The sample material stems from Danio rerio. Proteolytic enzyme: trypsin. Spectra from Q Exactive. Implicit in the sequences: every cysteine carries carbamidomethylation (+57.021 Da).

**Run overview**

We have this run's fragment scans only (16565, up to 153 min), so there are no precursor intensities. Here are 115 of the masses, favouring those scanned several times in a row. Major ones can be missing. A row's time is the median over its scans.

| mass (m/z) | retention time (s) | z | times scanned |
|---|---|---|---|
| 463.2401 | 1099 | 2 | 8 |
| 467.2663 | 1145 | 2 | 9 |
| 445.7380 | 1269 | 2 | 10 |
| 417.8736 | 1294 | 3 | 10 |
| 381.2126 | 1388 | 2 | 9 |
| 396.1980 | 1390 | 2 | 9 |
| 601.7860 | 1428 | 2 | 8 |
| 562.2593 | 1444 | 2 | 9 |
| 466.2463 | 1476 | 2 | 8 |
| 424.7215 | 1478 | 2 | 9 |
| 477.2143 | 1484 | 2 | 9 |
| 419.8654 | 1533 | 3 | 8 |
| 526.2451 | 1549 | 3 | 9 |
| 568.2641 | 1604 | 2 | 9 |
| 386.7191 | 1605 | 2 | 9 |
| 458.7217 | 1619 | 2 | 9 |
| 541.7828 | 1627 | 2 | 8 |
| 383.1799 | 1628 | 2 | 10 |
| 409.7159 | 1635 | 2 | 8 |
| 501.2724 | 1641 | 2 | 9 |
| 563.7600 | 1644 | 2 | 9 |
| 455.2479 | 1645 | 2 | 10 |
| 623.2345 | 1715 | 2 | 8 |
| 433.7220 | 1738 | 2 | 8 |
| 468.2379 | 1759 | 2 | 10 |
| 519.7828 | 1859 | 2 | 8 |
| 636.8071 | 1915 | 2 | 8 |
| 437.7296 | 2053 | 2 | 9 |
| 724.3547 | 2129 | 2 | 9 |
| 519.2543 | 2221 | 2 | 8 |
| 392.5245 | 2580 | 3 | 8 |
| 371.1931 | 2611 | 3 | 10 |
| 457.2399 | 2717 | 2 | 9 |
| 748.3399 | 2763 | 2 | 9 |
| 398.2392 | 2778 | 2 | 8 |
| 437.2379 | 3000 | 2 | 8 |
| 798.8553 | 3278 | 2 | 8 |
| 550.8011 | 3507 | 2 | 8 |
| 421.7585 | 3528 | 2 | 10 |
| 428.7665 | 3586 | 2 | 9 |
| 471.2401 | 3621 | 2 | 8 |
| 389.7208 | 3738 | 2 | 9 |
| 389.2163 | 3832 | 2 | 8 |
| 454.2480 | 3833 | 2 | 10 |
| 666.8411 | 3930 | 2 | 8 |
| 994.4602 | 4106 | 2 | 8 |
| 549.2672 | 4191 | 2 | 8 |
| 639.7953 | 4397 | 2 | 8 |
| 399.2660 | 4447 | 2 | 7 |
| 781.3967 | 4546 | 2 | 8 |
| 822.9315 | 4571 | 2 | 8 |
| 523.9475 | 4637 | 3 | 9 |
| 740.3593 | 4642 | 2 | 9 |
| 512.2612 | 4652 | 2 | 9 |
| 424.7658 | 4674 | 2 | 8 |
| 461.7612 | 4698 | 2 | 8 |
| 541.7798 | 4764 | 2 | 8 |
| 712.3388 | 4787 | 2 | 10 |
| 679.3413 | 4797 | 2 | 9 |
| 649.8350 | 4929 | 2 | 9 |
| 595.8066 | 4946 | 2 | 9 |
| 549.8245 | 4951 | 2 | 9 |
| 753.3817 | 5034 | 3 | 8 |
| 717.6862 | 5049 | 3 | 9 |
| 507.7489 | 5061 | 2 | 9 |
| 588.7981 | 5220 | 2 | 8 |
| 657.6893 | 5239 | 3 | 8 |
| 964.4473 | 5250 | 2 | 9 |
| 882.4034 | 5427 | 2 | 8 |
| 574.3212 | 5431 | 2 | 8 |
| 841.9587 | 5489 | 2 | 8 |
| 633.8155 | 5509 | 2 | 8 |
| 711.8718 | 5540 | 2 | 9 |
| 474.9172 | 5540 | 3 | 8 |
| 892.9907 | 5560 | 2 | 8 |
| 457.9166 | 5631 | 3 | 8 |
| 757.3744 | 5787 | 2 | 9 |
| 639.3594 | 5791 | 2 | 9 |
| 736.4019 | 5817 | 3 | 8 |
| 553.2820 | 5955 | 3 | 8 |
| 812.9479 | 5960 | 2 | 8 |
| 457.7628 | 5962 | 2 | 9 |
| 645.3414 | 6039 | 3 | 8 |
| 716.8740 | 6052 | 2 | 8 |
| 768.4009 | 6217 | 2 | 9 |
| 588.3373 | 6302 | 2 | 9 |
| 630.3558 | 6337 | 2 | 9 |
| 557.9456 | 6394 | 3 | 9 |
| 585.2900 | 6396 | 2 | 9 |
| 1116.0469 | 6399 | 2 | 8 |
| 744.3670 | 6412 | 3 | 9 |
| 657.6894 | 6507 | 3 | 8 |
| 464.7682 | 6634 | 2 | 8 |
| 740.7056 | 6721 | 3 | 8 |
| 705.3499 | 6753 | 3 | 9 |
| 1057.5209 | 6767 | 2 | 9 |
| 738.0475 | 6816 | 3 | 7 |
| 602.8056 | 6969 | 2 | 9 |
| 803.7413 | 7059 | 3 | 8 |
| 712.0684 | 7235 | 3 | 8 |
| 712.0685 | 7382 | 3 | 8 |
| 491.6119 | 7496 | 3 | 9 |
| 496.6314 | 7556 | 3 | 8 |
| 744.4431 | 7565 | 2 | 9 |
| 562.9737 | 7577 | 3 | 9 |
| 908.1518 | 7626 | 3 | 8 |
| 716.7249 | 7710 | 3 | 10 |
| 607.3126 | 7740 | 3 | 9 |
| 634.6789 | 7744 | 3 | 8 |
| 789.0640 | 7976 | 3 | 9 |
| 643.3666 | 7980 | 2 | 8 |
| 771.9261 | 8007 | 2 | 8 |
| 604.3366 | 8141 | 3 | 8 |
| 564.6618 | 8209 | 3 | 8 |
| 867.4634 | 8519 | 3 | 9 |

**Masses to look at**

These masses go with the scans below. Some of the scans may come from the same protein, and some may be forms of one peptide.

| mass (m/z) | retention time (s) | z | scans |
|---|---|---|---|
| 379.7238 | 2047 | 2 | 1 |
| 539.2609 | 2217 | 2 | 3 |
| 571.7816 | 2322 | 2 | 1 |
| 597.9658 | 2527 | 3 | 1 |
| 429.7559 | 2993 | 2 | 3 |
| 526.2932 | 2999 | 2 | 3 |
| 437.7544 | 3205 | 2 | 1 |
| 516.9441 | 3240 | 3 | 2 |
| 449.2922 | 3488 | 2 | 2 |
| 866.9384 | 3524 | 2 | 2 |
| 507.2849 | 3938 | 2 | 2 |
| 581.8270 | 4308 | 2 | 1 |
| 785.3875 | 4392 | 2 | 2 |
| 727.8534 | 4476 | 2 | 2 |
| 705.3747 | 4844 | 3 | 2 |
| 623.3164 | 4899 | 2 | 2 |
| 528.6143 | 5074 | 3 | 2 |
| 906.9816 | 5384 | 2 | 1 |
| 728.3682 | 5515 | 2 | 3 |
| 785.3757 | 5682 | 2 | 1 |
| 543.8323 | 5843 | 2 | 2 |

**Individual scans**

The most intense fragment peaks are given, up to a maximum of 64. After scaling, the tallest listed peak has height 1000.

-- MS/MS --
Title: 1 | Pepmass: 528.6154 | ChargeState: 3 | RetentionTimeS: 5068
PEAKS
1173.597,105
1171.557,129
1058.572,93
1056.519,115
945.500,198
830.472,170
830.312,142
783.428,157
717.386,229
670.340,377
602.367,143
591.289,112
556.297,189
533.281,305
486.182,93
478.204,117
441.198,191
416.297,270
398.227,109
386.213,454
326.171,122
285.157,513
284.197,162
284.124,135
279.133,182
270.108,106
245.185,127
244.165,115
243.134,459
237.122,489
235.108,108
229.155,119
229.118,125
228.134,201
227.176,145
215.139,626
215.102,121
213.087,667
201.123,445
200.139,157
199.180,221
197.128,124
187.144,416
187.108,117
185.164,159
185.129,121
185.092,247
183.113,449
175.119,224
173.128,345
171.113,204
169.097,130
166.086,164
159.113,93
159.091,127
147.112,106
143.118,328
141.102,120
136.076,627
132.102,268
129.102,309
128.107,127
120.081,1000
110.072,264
Peaks accounted for: 147.112 -> y1, 416.297 -> y3, 602.367 -> y5, 717.386 -> y6, 830.472 -> y7, 945.500 -> y8, 1058.572 -> y9, 1173.597 -> y10, 243.134 -> b2, 129.102 -> y1-H2O, 200.139 -> y3-NH3^2, 215.139 -> a2
Leading candidate: LEAPDIDLDADLRK (0.99)
Protein: Titin isoform X1 (ttn.2, A0AC58GHF7)

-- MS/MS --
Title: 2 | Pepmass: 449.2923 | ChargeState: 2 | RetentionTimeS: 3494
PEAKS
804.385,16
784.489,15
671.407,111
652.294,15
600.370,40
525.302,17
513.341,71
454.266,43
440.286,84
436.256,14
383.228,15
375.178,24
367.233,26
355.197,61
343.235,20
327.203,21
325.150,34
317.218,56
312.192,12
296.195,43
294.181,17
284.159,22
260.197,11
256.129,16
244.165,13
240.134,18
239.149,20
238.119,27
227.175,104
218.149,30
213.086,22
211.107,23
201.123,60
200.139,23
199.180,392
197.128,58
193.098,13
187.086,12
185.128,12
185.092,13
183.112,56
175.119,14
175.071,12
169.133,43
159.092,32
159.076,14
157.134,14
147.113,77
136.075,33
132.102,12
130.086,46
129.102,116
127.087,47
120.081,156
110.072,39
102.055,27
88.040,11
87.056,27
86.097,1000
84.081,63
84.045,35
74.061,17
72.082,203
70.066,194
Peaks accounted for: 147.113 -> y1, 218.149 -> y2, 317.218 -> y3, 513.341 -> y5, 600.370 -> y6, 671.407 -> y7, 784.489 -> y8, 227.175 -> b2, 129.102 -> y1-H2O, 130.086 -> y1-NH3, 200.139 -> y2-H2O, 201.123 -> y2-NH3, 327.203 -> y7-H2O^2, 367.233 -> b4-H2O, 199.180 -> a2, 440.286 -> prec-H2O^2, 157.134 -> LA-CO internal, 159.076 -> AS internal, 169.133 -> PV-CO internal, 185.092 -> SP internal, 185.128 -> LA internal, 197.128 -> PV internal, 238.119 -> ASP-H2O internal, 256.129 -> ASP internal, 284.159 -> SPV internal, 296.195 -> PVV internal, 355.197 -> ASPV internal, 383.228 -> SPVV internal, 70.066 -> immonium P, 72.082 -> immonium V, 84.081 -> immonium K-NH3, 86.097 -> immonium L/I
Leading candidate: LLASPVVAK (0.99)
Protein: Titin isoform X1 (ttn.2, A0AC58GHF7)

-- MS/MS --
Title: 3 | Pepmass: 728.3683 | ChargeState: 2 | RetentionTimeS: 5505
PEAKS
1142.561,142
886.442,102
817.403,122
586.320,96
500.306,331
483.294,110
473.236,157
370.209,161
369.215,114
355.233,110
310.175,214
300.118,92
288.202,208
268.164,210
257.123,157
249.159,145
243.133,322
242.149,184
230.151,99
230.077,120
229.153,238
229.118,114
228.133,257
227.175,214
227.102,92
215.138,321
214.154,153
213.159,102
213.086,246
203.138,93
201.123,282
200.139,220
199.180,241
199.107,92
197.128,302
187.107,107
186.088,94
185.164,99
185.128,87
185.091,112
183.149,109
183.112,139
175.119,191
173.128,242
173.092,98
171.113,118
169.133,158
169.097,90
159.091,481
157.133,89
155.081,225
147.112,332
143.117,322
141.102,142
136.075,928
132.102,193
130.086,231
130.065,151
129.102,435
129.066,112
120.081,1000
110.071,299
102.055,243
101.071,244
Peaks accounted for: 147.112 -> y1, 310.175 -> y2, 473.236 -> y3, 586.320 -> y4, 886.442 -> y6, 228.133 -> b2, 129.102 -> y1-H2O, 130.086 -> y1-NH3, 200.139 -> a2, 136.075 -> immonium Y, 159.091 -> immonium W
Leading candidate: INDNLNWIYYK (0.90)

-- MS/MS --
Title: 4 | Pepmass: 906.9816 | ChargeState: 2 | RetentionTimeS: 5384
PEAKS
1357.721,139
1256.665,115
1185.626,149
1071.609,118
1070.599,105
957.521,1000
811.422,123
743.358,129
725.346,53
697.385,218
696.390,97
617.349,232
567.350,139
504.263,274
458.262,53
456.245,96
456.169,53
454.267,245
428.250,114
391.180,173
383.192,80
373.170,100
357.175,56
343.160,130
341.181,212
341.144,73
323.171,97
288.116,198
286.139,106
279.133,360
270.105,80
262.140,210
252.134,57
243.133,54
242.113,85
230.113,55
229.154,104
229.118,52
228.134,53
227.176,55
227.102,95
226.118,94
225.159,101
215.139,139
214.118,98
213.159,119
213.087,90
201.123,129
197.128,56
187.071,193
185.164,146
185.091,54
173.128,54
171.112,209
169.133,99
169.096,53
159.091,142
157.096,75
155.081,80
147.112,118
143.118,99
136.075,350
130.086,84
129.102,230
Peaks accounted for: 147.112 -> y1, 262.140 -> y2, 391.180 -> y3, 504.263 -> y4, 617.349 -> y5, 957.521 -> y9, 1070.599 -> y10, 1185.626 -> y11, 1256.665 -> y12, 1357.721 -> y13, 171.112 -> b2, 456.245 -> b5, 743.358 -> b8, 129.102 -> y1-H2O, 130.086 -> y1-NH3, 373.170 -> y3-H2O, 725.346 -> b8-H2O, 143.118 -> a2, 428.250 -> a5, 214.118 -> GVG internal, 242.113 -> PGS internal, 270.105 -> GET-H2O internal, 286.139 -> VGE internal, 288.116 -> GET internal, 341.181 -> PGSV internal, 343.160 -> GVGE internal, 383.192 -> DIPG internal, 454.267 -> PGSVI internal, 567.350 -> PGSVII internal, 1071.609 -> y10 M+1
Leading candidate: IGVGETADIPGSVIIEDK (0.99)
Protein: Titin isoform X1 (ttn.2, A0AC58GHF7)

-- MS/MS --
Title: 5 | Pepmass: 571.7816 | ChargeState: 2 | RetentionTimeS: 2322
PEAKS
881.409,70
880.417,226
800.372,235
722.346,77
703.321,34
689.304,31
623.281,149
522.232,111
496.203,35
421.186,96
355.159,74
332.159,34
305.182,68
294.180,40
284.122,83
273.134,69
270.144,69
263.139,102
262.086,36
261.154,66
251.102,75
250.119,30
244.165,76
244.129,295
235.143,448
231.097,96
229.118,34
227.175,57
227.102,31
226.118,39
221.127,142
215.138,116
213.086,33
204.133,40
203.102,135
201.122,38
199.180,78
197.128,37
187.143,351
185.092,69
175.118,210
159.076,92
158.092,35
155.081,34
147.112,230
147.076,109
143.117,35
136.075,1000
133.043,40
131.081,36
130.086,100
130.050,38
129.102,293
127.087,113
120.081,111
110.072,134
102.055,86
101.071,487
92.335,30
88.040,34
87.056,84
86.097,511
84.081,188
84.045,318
Peaks accounted for: 147.112 -> y1, 261.154 -> y2, 421.186 -> y3, 522.232 -> y4, 623.281 -> y5, 722.346 -> y6, 880.417 -> y8, 263.139 -> b2, 129.102 -> y1-H2O, 130.086 -> y1-NH3, 244.129 -> y2-NH3, 332.159 -> b3-H2O, 235.143 -> a2, 84.081 -> immonium K-NH3, 87.056 -> immonium N, 133.043 -> immonium C(cam), 136.075 -> immonium Y
Leading candidate: VYSAVTTCNK (0.99)
Protein: Titin isoform X1 (ttn.2, A0AC58GHF7)

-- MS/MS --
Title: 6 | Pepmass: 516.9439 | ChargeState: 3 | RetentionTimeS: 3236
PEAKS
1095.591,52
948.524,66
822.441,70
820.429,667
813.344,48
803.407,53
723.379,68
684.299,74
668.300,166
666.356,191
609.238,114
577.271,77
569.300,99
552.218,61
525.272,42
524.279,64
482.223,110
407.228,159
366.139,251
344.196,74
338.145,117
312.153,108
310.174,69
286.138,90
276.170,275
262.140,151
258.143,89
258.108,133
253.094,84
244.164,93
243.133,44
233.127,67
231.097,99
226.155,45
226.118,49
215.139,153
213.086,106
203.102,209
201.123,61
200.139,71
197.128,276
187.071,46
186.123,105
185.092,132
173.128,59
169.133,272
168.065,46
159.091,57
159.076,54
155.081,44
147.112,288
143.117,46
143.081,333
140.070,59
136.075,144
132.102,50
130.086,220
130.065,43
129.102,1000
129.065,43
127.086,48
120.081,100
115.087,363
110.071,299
Peaks accounted for: 147.112 -> y1, 244.164 -> y2, 569.300 -> y5, 666.356 -> y6, 723.379 -> y7, 820.429 -> y8, 948.524 -> y9, 1095.591 -> y10, 143.081 -> b2, 258.108 -> b3, 129.102 -> y1-H2O, 130.086 -> y1-NH3, 226.155 -> y2-H2O, 803.407 -> y8-NH3, 115.087 -> a2, 312.153 -> DPV internal, 344.196 -> PVF internal, 577.271 -> PGPPNN internal, 120.081 -> immonium F
Leading candidate: AADPVFKPGPPNNPK (0.99)
Protein: Titin isoform X1 (ttn.2, A0AC58GHF7)

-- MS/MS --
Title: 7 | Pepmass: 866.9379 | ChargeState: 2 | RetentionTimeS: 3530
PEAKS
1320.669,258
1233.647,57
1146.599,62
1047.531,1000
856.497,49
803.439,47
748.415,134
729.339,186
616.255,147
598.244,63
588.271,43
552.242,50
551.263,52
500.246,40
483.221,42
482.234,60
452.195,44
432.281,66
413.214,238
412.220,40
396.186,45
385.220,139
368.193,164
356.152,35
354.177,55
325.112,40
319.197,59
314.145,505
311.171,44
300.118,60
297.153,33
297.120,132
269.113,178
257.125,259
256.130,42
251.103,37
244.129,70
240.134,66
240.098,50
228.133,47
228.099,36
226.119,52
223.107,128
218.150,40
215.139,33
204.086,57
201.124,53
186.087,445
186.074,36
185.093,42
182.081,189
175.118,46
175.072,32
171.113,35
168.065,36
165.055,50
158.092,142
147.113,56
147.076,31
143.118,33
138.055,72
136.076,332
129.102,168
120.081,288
Peaks accounted for: 147.113 -> y1, 218.150 -> y2, 319.197 -> y3, 432.281 -> y4, 748.415 -> y8, 1047.531 -> y11, 1146.599 -> y12, 1320.669 -> y14, 186.087 -> b2, 257.125 -> b3, 314.145 -> b4, 413.214 -> b5, 500.246 -> b6, 129.102 -> y1-H2O, 201.124 -> y2-NH3, 240.098 -> b3-NH3, 297.120 -> b4-NH3, 396.186 -> b5-NH3, 482.234 -> b6-H2O, 483.221 -> b6-NH3, 158.092 -> a2, 385.220 -> a5, 147.076 -> SS-CO internal, 175.072 -> SS internal, 185.093 -> PS internal, 215.139 -> IT internal, 226.119 -> GVS-H2O internal, 228.133 -> AGV internal, 244.129 -> GVS internal, 300.118 -> PSD internal
Leading candidate: NAAGVSSVPSDSTGAITAK (0.99)
Protein: Titin isoform X1 (ttn.2, A0AC58GHF7)

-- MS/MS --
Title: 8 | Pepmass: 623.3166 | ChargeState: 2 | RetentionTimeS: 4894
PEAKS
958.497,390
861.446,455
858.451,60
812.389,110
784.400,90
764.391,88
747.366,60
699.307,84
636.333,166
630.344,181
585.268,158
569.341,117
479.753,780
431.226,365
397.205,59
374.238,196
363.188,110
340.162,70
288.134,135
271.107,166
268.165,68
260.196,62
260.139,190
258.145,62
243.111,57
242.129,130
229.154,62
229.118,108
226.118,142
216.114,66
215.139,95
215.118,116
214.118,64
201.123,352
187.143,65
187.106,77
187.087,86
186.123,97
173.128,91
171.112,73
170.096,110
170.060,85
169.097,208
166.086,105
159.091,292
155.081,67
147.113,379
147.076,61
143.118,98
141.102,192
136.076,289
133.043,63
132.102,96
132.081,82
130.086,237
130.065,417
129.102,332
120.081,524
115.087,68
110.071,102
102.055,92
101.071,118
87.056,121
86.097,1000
Peaks accounted for: 147.113 -> y1, 260.196 -> y2, 374.238 -> y4, 636.333 -> y6, 764.391 -> y7, 861.446 -> y8, 431.226 -> y8^2, 958.497 -> y9, 479.753 -> y9^2, 288.134 -> b2, 129.102 -> y1-H2O, 130.086 -> y1-NH3, 747.366 -> y7-NH3, 260.139 -> a2, 143.118 -> GI-CO internal, 171.112 -> GI internal, 226.118 -> PQ internal, 585.268 -> PPQFD internal, 86.097 -> immonium L/I, 101.071 -> immonium Q, 120.081 -> immonium F, 159.091 -> immonium W
Leading candidate: WTPPQFDGGIK (0.99)
Protein: Titin isoform X1 (ttn.2, A0AC58GHF7)

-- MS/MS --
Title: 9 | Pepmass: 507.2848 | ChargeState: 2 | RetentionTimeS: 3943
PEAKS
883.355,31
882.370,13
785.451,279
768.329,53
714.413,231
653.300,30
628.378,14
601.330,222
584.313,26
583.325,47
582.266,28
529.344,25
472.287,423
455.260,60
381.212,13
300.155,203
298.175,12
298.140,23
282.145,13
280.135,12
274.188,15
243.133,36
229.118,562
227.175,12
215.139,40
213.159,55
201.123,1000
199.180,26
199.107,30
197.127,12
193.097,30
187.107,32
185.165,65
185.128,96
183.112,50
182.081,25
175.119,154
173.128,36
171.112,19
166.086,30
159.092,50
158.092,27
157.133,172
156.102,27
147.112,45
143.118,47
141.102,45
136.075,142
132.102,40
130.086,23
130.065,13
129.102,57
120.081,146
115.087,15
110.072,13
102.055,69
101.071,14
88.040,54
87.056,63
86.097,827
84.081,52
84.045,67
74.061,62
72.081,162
Peaks accounted for: 175.119 -> y1, 274.188 -> y2, 472.287 -> y4, 601.330 -> y5, 714.413 -> y6, 785.451 -> y7, 229.118 -> b2, 300.155 -> b3, 158.092 -> y1-NH3, 455.260 -> y4-NH3, 583.325 -> y5-H2O, 282.145 -> b3-H2O, 88.040 -> a1, 201.123 -> a2, 157.133 -> LA-CO internal, 171.112 -> PT-CO internal, 185.128 -> LA internal, 199.107 -> PT internal, 215.139 -> IE-CO internal, 243.133 -> IE internal, 298.175 -> PTV internal, 72.081 -> immonium V, 74.061 -> immonium T, 84.045 -> immonium E-H2O, 86.097 -> immonium L/I, 102.055 -> immonium E
Leading candidate: DLAIEPTVR (0.99)
Protein: Titin isoform X1 (ttn.2, A0AC58GHF7)

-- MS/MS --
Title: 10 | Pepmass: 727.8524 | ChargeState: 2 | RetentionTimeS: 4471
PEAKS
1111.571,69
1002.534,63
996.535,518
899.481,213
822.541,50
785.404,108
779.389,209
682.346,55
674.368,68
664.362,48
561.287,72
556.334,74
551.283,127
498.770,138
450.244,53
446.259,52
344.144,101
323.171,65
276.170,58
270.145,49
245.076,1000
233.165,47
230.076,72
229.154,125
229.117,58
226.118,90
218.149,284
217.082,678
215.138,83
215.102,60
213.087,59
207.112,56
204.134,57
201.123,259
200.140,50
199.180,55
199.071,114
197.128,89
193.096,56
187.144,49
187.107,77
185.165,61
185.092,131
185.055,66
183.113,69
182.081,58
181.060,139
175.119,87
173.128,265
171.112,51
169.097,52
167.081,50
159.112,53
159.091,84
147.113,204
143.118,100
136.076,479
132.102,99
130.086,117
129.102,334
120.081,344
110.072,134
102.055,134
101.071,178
Peaks accounted for: 147.113 -> y1, 218.149 -> y2, 446.259 -> y4, 561.287 -> y5, 674.368 -> y6, 899.481 -> y8, 450.244 -> y8^2, 996.535 -> y9, 498.770 -> y9^2, 245.076 -> b2, 344.144 -> b3, 129.102 -> y1-H2O, 130.086 -> y1-NH3, 200.140 -> y2-H2O, 201.123 -> y2-NH3, 785.404 -> y7-NH3, 217.082 -> a2, 185.092 -> DP-CO internal, 187.107 -> VD-CO internal, 213.087 -> DP internal, 215.102 -> VD internal, 226.118 -> PQ internal, 229.117 -> EV internal, 323.171 -> PPQ internal, 551.283 -> PPQID internal, 664.362 -> PPQIDL internal, 101.071 -> immonium Q, 102.055 -> immonium E
Leading candidate: DEVDPPQIDLDAK (0.99)
Protein: Titin isoform X1 (ttn.2, A0AC58GHF7)

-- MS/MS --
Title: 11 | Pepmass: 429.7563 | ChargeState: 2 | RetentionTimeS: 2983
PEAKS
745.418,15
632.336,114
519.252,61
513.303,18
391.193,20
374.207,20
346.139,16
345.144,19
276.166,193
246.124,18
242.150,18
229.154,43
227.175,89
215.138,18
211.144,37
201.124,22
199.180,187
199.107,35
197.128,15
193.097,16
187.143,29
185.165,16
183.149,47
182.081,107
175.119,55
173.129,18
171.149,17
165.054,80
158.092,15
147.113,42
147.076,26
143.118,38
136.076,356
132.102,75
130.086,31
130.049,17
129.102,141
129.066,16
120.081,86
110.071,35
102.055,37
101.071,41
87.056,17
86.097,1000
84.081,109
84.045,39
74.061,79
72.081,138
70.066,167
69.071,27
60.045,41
Peaks accounted for: 175.119 -> y1, 276.166 -> y2, 391.193 -> y3, 519.252 -> y4, 632.336 -> y5, 745.418 -> y6, 227.175 -> b2, 158.092 -> y1-NH3, 199.180 -> a2, 242.150 -> IQ internal, 74.061 -> immonium T, 84.045 -> immonium Q-NH3, 86.097 -> immonium L/I, 101.071 -> immonium Q
Leading candidate: ILIQDTR (0.95)
Protein: Titin isoform X1 (ttn.2, A0AC58GHF7)

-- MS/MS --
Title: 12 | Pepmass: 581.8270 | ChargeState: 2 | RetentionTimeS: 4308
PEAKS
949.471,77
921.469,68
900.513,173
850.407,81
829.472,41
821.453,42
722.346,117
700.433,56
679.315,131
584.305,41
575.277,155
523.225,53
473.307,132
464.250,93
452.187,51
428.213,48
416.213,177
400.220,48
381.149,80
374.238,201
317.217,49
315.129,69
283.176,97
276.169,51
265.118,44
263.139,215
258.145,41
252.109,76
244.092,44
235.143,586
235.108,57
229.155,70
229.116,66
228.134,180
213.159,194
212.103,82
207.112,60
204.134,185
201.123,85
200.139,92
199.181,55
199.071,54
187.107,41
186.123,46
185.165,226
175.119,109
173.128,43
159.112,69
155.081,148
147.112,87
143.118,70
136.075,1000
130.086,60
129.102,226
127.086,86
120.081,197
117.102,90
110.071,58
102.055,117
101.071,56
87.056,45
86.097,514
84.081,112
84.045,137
Peaks accounted for: 147.112 -> y1, 204.134 -> y2, 317.217 -> y3, 374.238 -> y4, 473.307 -> y5, 700.433 -> y7, 829.472 -> y8, 900.513 -> y9, 263.139 -> b2, 129.102 -> y1-H2O, 130.086 -> y1-NH3, 186.123 -> y2-H2O, 187.107 -> y2-NH3, 235.143 -> a2, 185.165 -> IV-CO internal, 200.139 -> NI-CO internal, 207.112 -> YA-CO internal, 213.159 -> IV internal, 228.134 -> NI internal, 235.108 -> YA internal, 244.092 -> EN internal, 315.129 -> AEN internal, 428.213 -> AENI internal, 84.045 -> immonium E-H2O, 84.081 -> immonium K-NH3, 86.097 -> immonium L/I, 87.056 -> immonium N, 102.055 -> immonium E, 136.075 -> immonium Y
Leading candidate: VYAENIVGIGK (0.99)
Protein: Titin isoform X1 (ttn.2, A0AC58GHF7)

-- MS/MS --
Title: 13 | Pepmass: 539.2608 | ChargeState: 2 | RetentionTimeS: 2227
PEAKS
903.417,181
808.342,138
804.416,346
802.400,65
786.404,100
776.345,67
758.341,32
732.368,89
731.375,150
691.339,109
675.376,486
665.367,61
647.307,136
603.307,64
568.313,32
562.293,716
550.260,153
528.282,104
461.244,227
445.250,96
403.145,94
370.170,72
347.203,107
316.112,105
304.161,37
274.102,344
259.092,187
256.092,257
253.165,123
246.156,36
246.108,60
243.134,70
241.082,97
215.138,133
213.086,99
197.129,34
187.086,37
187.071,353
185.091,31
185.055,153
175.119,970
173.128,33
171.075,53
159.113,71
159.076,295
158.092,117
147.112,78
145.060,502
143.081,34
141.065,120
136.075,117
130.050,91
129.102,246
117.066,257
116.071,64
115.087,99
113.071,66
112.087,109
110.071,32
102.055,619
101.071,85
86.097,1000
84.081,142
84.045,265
Peaks accounted for: 175.119 -> y1, 246.156 -> y2, 347.203 -> y3, 461.244 -> y4, 562.293 -> y5, 675.376 -> y6, 804.416 -> y7, 145.060 -> b2, 274.102 -> b3, 403.145 -> b4, 158.092 -> y1-NH3, 786.404 -> y7-H2O, 256.092 -> b3-H2O, 117.066 -> a2, 246.108 -> a3, 159.076 -> GE-CO internal, 187.071 -> GE internal, 197.129 -> LT-H2O internal, 215.138 -> LT internal, 241.082 -> EE-H2O internal, 243.134 -> EL internal, 259.092 -> EE internal, 316.112 -> GEE internal, 84.045 -> immonium E-H2O, 86.097 -> immonium L/I, 102.055 -> immonium E, 112.087 -> immonium R-NH3
Leading candidate: SGEELTNTAR (0.99)
Protein: Titin isoform X1 (ttn.2, A0AC58GHF7)

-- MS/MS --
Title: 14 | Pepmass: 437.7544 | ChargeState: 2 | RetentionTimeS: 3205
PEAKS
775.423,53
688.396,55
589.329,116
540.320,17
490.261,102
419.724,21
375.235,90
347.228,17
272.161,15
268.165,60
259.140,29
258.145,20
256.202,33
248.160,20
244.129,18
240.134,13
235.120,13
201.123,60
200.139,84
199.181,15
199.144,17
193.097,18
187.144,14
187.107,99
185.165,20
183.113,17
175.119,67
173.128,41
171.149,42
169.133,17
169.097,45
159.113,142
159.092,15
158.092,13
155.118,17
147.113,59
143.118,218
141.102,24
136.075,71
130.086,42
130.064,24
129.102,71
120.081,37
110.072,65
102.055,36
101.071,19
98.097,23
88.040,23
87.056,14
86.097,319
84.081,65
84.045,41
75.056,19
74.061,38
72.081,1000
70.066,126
Peaks accounted for: 175.119 -> y1, 375.235 -> y3, 490.261 -> y4, 589.329 -> y5, 688.396 -> y6, 775.423 -> y7, 187.107 -> b2, 158.092 -> y1-NH3, 259.140 -> y2-NH3, 169.097 -> b2-H2O, 268.165 -> b3-H2O, 159.113 -> a2, 171.149 -> VV-CO internal, 173.128 -> VT-CO internal, 183.113 -> VT-H2O internal, 199.144 -> VV internal, 201.123 -> VT internal, 72.081 -> immonium V, 74.061 -> immonium T, 88.040 -> immonium D
Leading candidate: VSVVDVTR (0.99)
Protein: Titin isoform X1 (ttn.2, A0AC58GHF7)

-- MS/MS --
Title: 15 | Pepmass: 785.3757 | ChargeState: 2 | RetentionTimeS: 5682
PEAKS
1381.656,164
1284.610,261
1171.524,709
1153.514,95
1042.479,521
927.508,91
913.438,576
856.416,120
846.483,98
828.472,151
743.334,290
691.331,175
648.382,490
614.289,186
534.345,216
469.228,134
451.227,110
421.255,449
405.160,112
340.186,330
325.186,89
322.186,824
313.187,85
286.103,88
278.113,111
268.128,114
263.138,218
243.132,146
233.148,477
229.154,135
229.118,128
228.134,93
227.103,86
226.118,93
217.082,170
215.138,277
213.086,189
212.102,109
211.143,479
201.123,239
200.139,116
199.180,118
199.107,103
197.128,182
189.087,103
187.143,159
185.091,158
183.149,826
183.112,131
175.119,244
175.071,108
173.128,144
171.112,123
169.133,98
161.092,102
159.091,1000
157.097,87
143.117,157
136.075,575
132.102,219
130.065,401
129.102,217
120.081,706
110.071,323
Peaks accounted for: 175.119 -> y1, 322.186 -> y2, 451.227 -> y3, 614.289 -> y4, 743.334 -> y5, 856.416 -> y6, 913.438 -> y7, 1042.479 -> y8, 1171.524 -> y9, 1284.610 -> y10, 1381.656 -> y11, 691.331 -> y11^2, 189.087 -> b2, 1153.514 -> y9-H2O, 268.128 -> b3-H2O, 161.092 -> a2, 340.186 -> PLE internal, 469.228 -> PLEE internal, 120.081 -> immonium F, 136.075 -> immonium Y
Leading candidate: TSPLEEGIEYEFR (0.99)
Protein: Titin isoform X1 (ttn.2, A0AC58GHF7)

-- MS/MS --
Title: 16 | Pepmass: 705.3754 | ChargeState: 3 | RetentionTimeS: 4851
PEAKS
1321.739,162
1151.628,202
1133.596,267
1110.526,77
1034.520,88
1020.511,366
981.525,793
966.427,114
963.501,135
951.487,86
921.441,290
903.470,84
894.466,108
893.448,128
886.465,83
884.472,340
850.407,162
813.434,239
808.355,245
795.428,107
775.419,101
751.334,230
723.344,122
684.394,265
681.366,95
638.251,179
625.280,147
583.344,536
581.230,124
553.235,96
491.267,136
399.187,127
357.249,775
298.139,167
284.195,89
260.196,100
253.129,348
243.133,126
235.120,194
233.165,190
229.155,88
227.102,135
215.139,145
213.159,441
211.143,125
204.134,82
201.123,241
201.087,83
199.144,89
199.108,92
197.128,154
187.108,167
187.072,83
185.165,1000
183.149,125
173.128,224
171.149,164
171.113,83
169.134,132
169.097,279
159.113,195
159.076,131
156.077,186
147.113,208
Peaks accounted for: 147.113 -> y1, 260.196 -> y2, 357.249 -> y3, 583.344 -> y5, 684.394 -> y6, 813.434 -> y7, 884.472 -> y8, 981.525 -> y9, 491.267 -> y9^2, 1151.628 -> y11, 1321.739 -> y13, 951.487 -> y18^2, 213.159 -> b2, 284.195 -> b3, 850.407 -> b8, 1020.511 -> b10, 1133.596 -> b11, 795.428 -> y7-H2O, 185.165 -> a2, 169.097 -> PA internal, 171.113 -> GI internal, 183.149 -> LP-CO internal, 199.108 -> TP internal, 201.087 -> AE internal, 211.143 -> LP internal, 227.102 -> PE internal, 298.139 -> PAE internal, 399.187 -> PAET internal, 625.280 -> PAETPE internal
Leading candidate: VLAENEHGIGLPAETPEPLK (0.99)
Protein: Titin isoform X1 (ttn.2, A0AC58GHF7)

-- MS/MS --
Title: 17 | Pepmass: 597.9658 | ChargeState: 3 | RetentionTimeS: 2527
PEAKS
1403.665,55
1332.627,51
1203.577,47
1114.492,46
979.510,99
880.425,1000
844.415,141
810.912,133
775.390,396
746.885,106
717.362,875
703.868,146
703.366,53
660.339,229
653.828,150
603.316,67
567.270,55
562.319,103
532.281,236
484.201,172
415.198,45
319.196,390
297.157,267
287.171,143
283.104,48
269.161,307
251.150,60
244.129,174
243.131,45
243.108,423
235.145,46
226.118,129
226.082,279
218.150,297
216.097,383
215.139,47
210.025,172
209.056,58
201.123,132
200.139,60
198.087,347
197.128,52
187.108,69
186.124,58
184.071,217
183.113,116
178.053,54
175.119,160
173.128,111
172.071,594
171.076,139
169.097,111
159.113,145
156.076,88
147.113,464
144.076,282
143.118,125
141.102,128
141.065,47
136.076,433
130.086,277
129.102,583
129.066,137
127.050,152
Peaks accounted for: 147.113 -> y1, 218.150 -> y2, 319.196 -> y3, 562.319 -> y6, 653.828 -> y13^2, 703.366 -> y14^2, 746.885 -> y15^2, 775.390 -> y16^2, 810.912 -> y17^2, 172.071 -> b2, 243.108 -> b3, 129.102 -> y1-H2O, 130.086 -> y1-NH3, 200.139 -> y2-H2O, 201.123 -> y2-NH3, 226.082 -> b3-NH3, 283.104 -> b4-NH3, 144.076 -> a2, 198.087 -> AGS-H2O internal, 216.097 -> AGS internal, 226.118 -> GSV-H2O internal, 244.129 -> GSV internal
Leading candidate: NGAGSVSRPSESTGSVTAK (0.99)
Protein: Titin isoform X1 (ttn.2, A0AC58GHF7)

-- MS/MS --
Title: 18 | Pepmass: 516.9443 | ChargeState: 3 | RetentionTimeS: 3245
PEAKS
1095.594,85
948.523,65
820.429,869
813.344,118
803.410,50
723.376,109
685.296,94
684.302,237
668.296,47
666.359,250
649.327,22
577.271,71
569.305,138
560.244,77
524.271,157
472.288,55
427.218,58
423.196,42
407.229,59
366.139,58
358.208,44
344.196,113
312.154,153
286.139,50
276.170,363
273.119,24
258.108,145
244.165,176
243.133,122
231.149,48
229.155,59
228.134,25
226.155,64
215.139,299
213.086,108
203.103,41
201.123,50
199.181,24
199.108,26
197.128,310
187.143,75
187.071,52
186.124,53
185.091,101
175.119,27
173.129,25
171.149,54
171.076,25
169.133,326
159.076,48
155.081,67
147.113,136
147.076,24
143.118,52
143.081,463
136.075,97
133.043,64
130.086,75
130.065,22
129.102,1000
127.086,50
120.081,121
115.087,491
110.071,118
Same precursor as scan 6 and at about the same time. Shared peaks include scan 6's y1, y2, y5, y6, y7, y8, y9 and y10.
Peaks accounted for: 147.113 -> y1, 244.165 -> y2, 358.208 -> y3, 569.305 -> y5, 666.359 -> y6, 723.376 -> y7, 820.429 -> y8, 948.523 -> y9, 1095.594 -> y10, 143.081 -> b2, 258.108 -> b3, 129.102 -> y1-H2O, 130.086 -> y1-NH3, 226.155 -> y2-H2O, 649.327 -> y6-NH3, 803.410 -> y8-NH3, 115.087 -> a2, 312.154 -> DPV internal, 344.196 -> PVF internal, 423.196 -> PPNN internal, 472.288 -> PVFK internal, 577.271 -> PGPPNN internal, 120.081 -> immonium F
Leading candidate: AADPVFKPGPPNNPK (0.99)
Protein: Titin isoform X1 (ttn.2, A0AC58GHF7)

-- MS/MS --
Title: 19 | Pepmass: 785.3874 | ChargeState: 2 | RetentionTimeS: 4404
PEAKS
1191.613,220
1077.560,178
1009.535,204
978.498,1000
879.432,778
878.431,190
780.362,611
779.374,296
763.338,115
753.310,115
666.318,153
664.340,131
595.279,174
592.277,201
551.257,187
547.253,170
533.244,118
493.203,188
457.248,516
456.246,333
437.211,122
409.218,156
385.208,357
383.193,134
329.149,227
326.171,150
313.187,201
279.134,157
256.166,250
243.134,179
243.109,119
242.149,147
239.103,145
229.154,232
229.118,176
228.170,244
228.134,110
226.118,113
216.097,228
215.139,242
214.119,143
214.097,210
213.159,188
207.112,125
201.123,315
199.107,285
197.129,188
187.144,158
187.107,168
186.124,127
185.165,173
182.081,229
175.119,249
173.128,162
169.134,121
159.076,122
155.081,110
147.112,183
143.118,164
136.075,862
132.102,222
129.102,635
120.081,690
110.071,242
Peaks accounted for: 175.119 -> y1, 409.218 -> y3, 595.279 -> y5, 666.318 -> y6, 780.362 -> y7, 879.432 -> y8, 978.498 -> y9, 1077.560 -> y10, 1191.613 -> y11, 493.203 -> b4, 592.277 -> b5, 763.338 -> y7-NH3, 243.109 -> NAG internal, 313.187 -> NVV internal, 120.081 -> immonium F, 136.075 -> immonium Y
Leading candidate: YSQNVVVNAGESFR (0.99)
Protein: Titin isoform X1 (ttn.2, A0AC58GHF7)

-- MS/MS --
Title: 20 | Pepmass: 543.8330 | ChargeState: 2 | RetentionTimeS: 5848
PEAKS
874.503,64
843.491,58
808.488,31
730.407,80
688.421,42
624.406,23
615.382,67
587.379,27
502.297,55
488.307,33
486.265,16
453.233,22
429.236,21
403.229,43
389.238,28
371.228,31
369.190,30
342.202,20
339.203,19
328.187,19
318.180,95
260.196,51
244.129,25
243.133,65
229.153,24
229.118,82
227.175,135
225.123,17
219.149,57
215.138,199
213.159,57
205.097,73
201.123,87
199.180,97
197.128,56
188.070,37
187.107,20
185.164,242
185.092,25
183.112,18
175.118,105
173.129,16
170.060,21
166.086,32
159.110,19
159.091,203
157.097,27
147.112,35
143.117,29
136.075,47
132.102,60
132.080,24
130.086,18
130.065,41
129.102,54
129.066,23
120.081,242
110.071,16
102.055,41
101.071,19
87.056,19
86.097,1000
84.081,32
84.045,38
Peaks accounted for: 147.112 -> y1, 260.196 -> y2, 389.238 -> y3, 488.307 -> y4, 587.379 -> y5, 688.421 -> y6, 874.503 -> y7, 213.159 -> b2, 129.102 -> y1-H2O, 130.086 -> y1-NH3, 371.228 -> y3-H2O, 429.236 -> y7-NH3^2, 185.164 -> a2, 173.129 -> TV-CO internal, 183.112 -> TV-H2O internal, 201.123 -> TV internal, 229.118 -> VE internal, 328.187 -> VVE internal, 342.202 -> VEL internal, 84.045 -> immonium E-H2O, 84.081 -> immonium K-NH3, 86.097 -> immonium L/I, 102.055 -> immonium E, 159.091 -> immonium W
Leading candidate: LVWTVVELK (0.99)
Protein: Titin isoform X1 (ttn.2, A0AC58GHF7)
Likely co-fragmented peptide: EIIDLVLDR/2 at m/z 543.31, with 175.118 -> y1, 243.133 -> b2, 403.229 -> y3, 502.297 -> y4, 615.382 -> y5, 730.407 -> y6, 843.491 -> y7

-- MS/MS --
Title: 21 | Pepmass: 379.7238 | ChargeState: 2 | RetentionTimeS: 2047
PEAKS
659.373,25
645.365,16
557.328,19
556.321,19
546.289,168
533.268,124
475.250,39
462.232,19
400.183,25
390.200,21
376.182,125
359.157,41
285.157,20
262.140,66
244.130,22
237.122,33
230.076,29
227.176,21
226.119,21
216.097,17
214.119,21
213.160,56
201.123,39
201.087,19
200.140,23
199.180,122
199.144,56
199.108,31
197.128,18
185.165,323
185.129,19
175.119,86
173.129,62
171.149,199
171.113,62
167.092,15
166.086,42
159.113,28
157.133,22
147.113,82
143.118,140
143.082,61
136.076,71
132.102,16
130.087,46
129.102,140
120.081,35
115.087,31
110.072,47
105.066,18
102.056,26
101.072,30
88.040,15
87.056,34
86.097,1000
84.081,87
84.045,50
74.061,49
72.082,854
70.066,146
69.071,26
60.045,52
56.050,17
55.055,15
Peaks accounted for: 147.113 -> y1, 262.140 -> y2, 376.182 -> y3, 475.250 -> y4, 546.289 -> y5, 659.373 -> y6, 213.160 -> b2, 129.102 -> y1-H2O, 130.087 -> y1-NH3, 244.130 -> y2-H2O, 359.157 -> y3-NH3, 185.165 -> a2, 143.118 -> AV-CO internal, 157.133 -> IA-CO internal, 171.113 -> AV internal, 185.129 -> IA internal, 214.119 -> VN internal, 230.076 -> ND internal, 285.157 -> AVN internal, 400.183 -> AVND internal, 72.082 -> immonium V, 84.081 -> immonium K-NH3, 86.097 -> immonium L/I, 87.056 -> immonium N, 88.040 -> immonium D
Leading candidate: VIAVNDK (0.98)
Protein: Titin isoform X1 (ttn.2, A0AC58GHF7)

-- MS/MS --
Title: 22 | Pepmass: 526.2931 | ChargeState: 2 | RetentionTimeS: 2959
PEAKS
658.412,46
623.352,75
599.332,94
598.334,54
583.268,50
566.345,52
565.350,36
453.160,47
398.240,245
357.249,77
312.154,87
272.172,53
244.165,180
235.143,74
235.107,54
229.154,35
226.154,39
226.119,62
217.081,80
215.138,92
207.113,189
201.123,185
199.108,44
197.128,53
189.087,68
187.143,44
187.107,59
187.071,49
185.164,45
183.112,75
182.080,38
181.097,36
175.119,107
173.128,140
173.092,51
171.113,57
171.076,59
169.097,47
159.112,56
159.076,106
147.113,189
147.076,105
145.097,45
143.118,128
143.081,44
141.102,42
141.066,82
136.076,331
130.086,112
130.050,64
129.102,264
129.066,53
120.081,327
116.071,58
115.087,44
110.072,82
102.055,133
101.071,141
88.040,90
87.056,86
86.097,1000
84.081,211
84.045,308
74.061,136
Peaks accounted for: 147.113 -> y1, 398.240 -> y4, 623.352 -> y6, 201.123 -> b2, 129.102 -> y1-H2O, 130.086 -> y1-NH3, 187.107 -> y2-NH3, 183.112 -> b2-H2O, 312.154 -> b3-H2O, 173.128 -> a2, 84.045 -> immonium E-H2O, 84.081 -> immonium K-NH3, 86.097 -> immonium L/I, 101.071 -> immonium Q, 102.055 -> immonium E
Leading candidate: ISEVPQPPGK (0.90)
Protein: Titin isoform X1 (ttn.2, A0AC58GHF7)

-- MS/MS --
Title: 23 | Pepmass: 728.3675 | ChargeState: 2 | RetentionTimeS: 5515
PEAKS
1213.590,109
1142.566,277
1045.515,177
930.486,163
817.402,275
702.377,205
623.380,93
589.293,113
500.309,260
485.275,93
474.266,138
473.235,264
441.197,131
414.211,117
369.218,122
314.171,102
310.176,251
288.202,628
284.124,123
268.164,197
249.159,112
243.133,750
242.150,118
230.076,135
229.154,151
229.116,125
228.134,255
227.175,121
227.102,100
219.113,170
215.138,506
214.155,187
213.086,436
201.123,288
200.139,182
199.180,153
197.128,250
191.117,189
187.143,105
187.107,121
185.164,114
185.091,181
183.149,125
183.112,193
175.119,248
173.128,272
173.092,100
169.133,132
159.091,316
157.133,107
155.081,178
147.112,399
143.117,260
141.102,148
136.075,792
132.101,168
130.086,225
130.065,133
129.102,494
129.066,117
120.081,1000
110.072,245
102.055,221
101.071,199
Compared with scan 1, this peptide measures about 128.10 Da lighter. Shared peaks include that scan's b2. Shifted by that mass: scan 1's y5 to 474.266 (y4 here), y6 to 589.293 (y5 here), y7 to 702.377 (y6 here), y8 to 817.402 (y7 here), y9 to 930.486 (y8 here).
Peaks accounted for: 175.119 -> y1, 288.202 -> y2, 474.266 -> y4, 589.293 -> y5, 702.377 -> y6, 817.402 -> y7, 930.486 -> y8, 1045.515 -> y9, 1142.566 -> y10, 243.133 -> b2, 314.171 -> b3, 215.138 -> a2, 284.124 -> APD internal, 441.197 -> PDID internal, 102.055 -> immonium E
Leading candidate: LEAPDIDLDADLR (0.99)
Protein: Titin isoform X1 (ttn.2, A0AC58GHF7)

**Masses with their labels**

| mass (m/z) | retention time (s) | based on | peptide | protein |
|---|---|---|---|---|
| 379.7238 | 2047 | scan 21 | VIAVNDK | ttn.2 |
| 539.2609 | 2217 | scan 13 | SGEELTNTAR | ttn.2 |
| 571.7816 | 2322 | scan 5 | VYSAVTTCNK | ttn.2 |
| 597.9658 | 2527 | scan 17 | NGAGSVSRPSESTGSVTAK | ttn.2 |
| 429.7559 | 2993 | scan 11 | ILIQDTR | ttn.2 |
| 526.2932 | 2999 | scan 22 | ISEVPQPPGK | ttn.2 |
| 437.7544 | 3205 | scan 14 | VSVVDVTR | ttn.2 |
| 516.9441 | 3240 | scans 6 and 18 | AADPVFKPGPPNNPK | ttn.2 |
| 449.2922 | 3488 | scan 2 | LLASPVVAK | ttn.2 |
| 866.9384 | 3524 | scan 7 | NAAGVSSVPSDSTGAITAK | ttn.2 |
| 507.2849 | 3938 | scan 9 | DLAIEPTVR | ttn.2 |
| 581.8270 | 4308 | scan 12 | VYAENIVGIGK | ttn.2 |
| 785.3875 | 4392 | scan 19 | YSQNVVVNAGESFR | ttn.2 |
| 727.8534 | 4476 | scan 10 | DEVDPPQIDLDAK | ttn.2 |
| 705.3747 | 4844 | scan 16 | VLAENEHGIGLPAETPEPLK | ttn.2 |
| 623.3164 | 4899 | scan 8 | WTPPQFDGGIK | ttn.2 |
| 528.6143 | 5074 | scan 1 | LEAPDIDLDADLRK | ttn.2 |
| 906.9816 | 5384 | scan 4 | IGVGETADIPGSVIIEDK | ttn.2 |
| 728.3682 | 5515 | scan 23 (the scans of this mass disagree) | LEAPDIDLDADLR | ttn.2 |
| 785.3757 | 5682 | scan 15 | TSPLEEGIEYEFR | ttn.2 |
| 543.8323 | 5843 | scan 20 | LVWTVVELK | ttn.2 |

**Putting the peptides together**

- Scans 1, 2, 4, 5, 6, 7, 8, 9, 10, 11, 12, 13, 14, 15, 16, 17, 18, 19, 20, 21, 22 and 23: 21 peptides of Titin isoform X1 (ttn.2, A0AC58GHF7). These scans cover residues 21158-21168, 21216-21261, 21279-21288, 21381-21389, 21530-21544, 21618-21649, 21778-21787, 21805-21842, 21901-21907, 21914-21931, 22173-22179, 22182-22205 and 22297-22315 of its 31820 residues.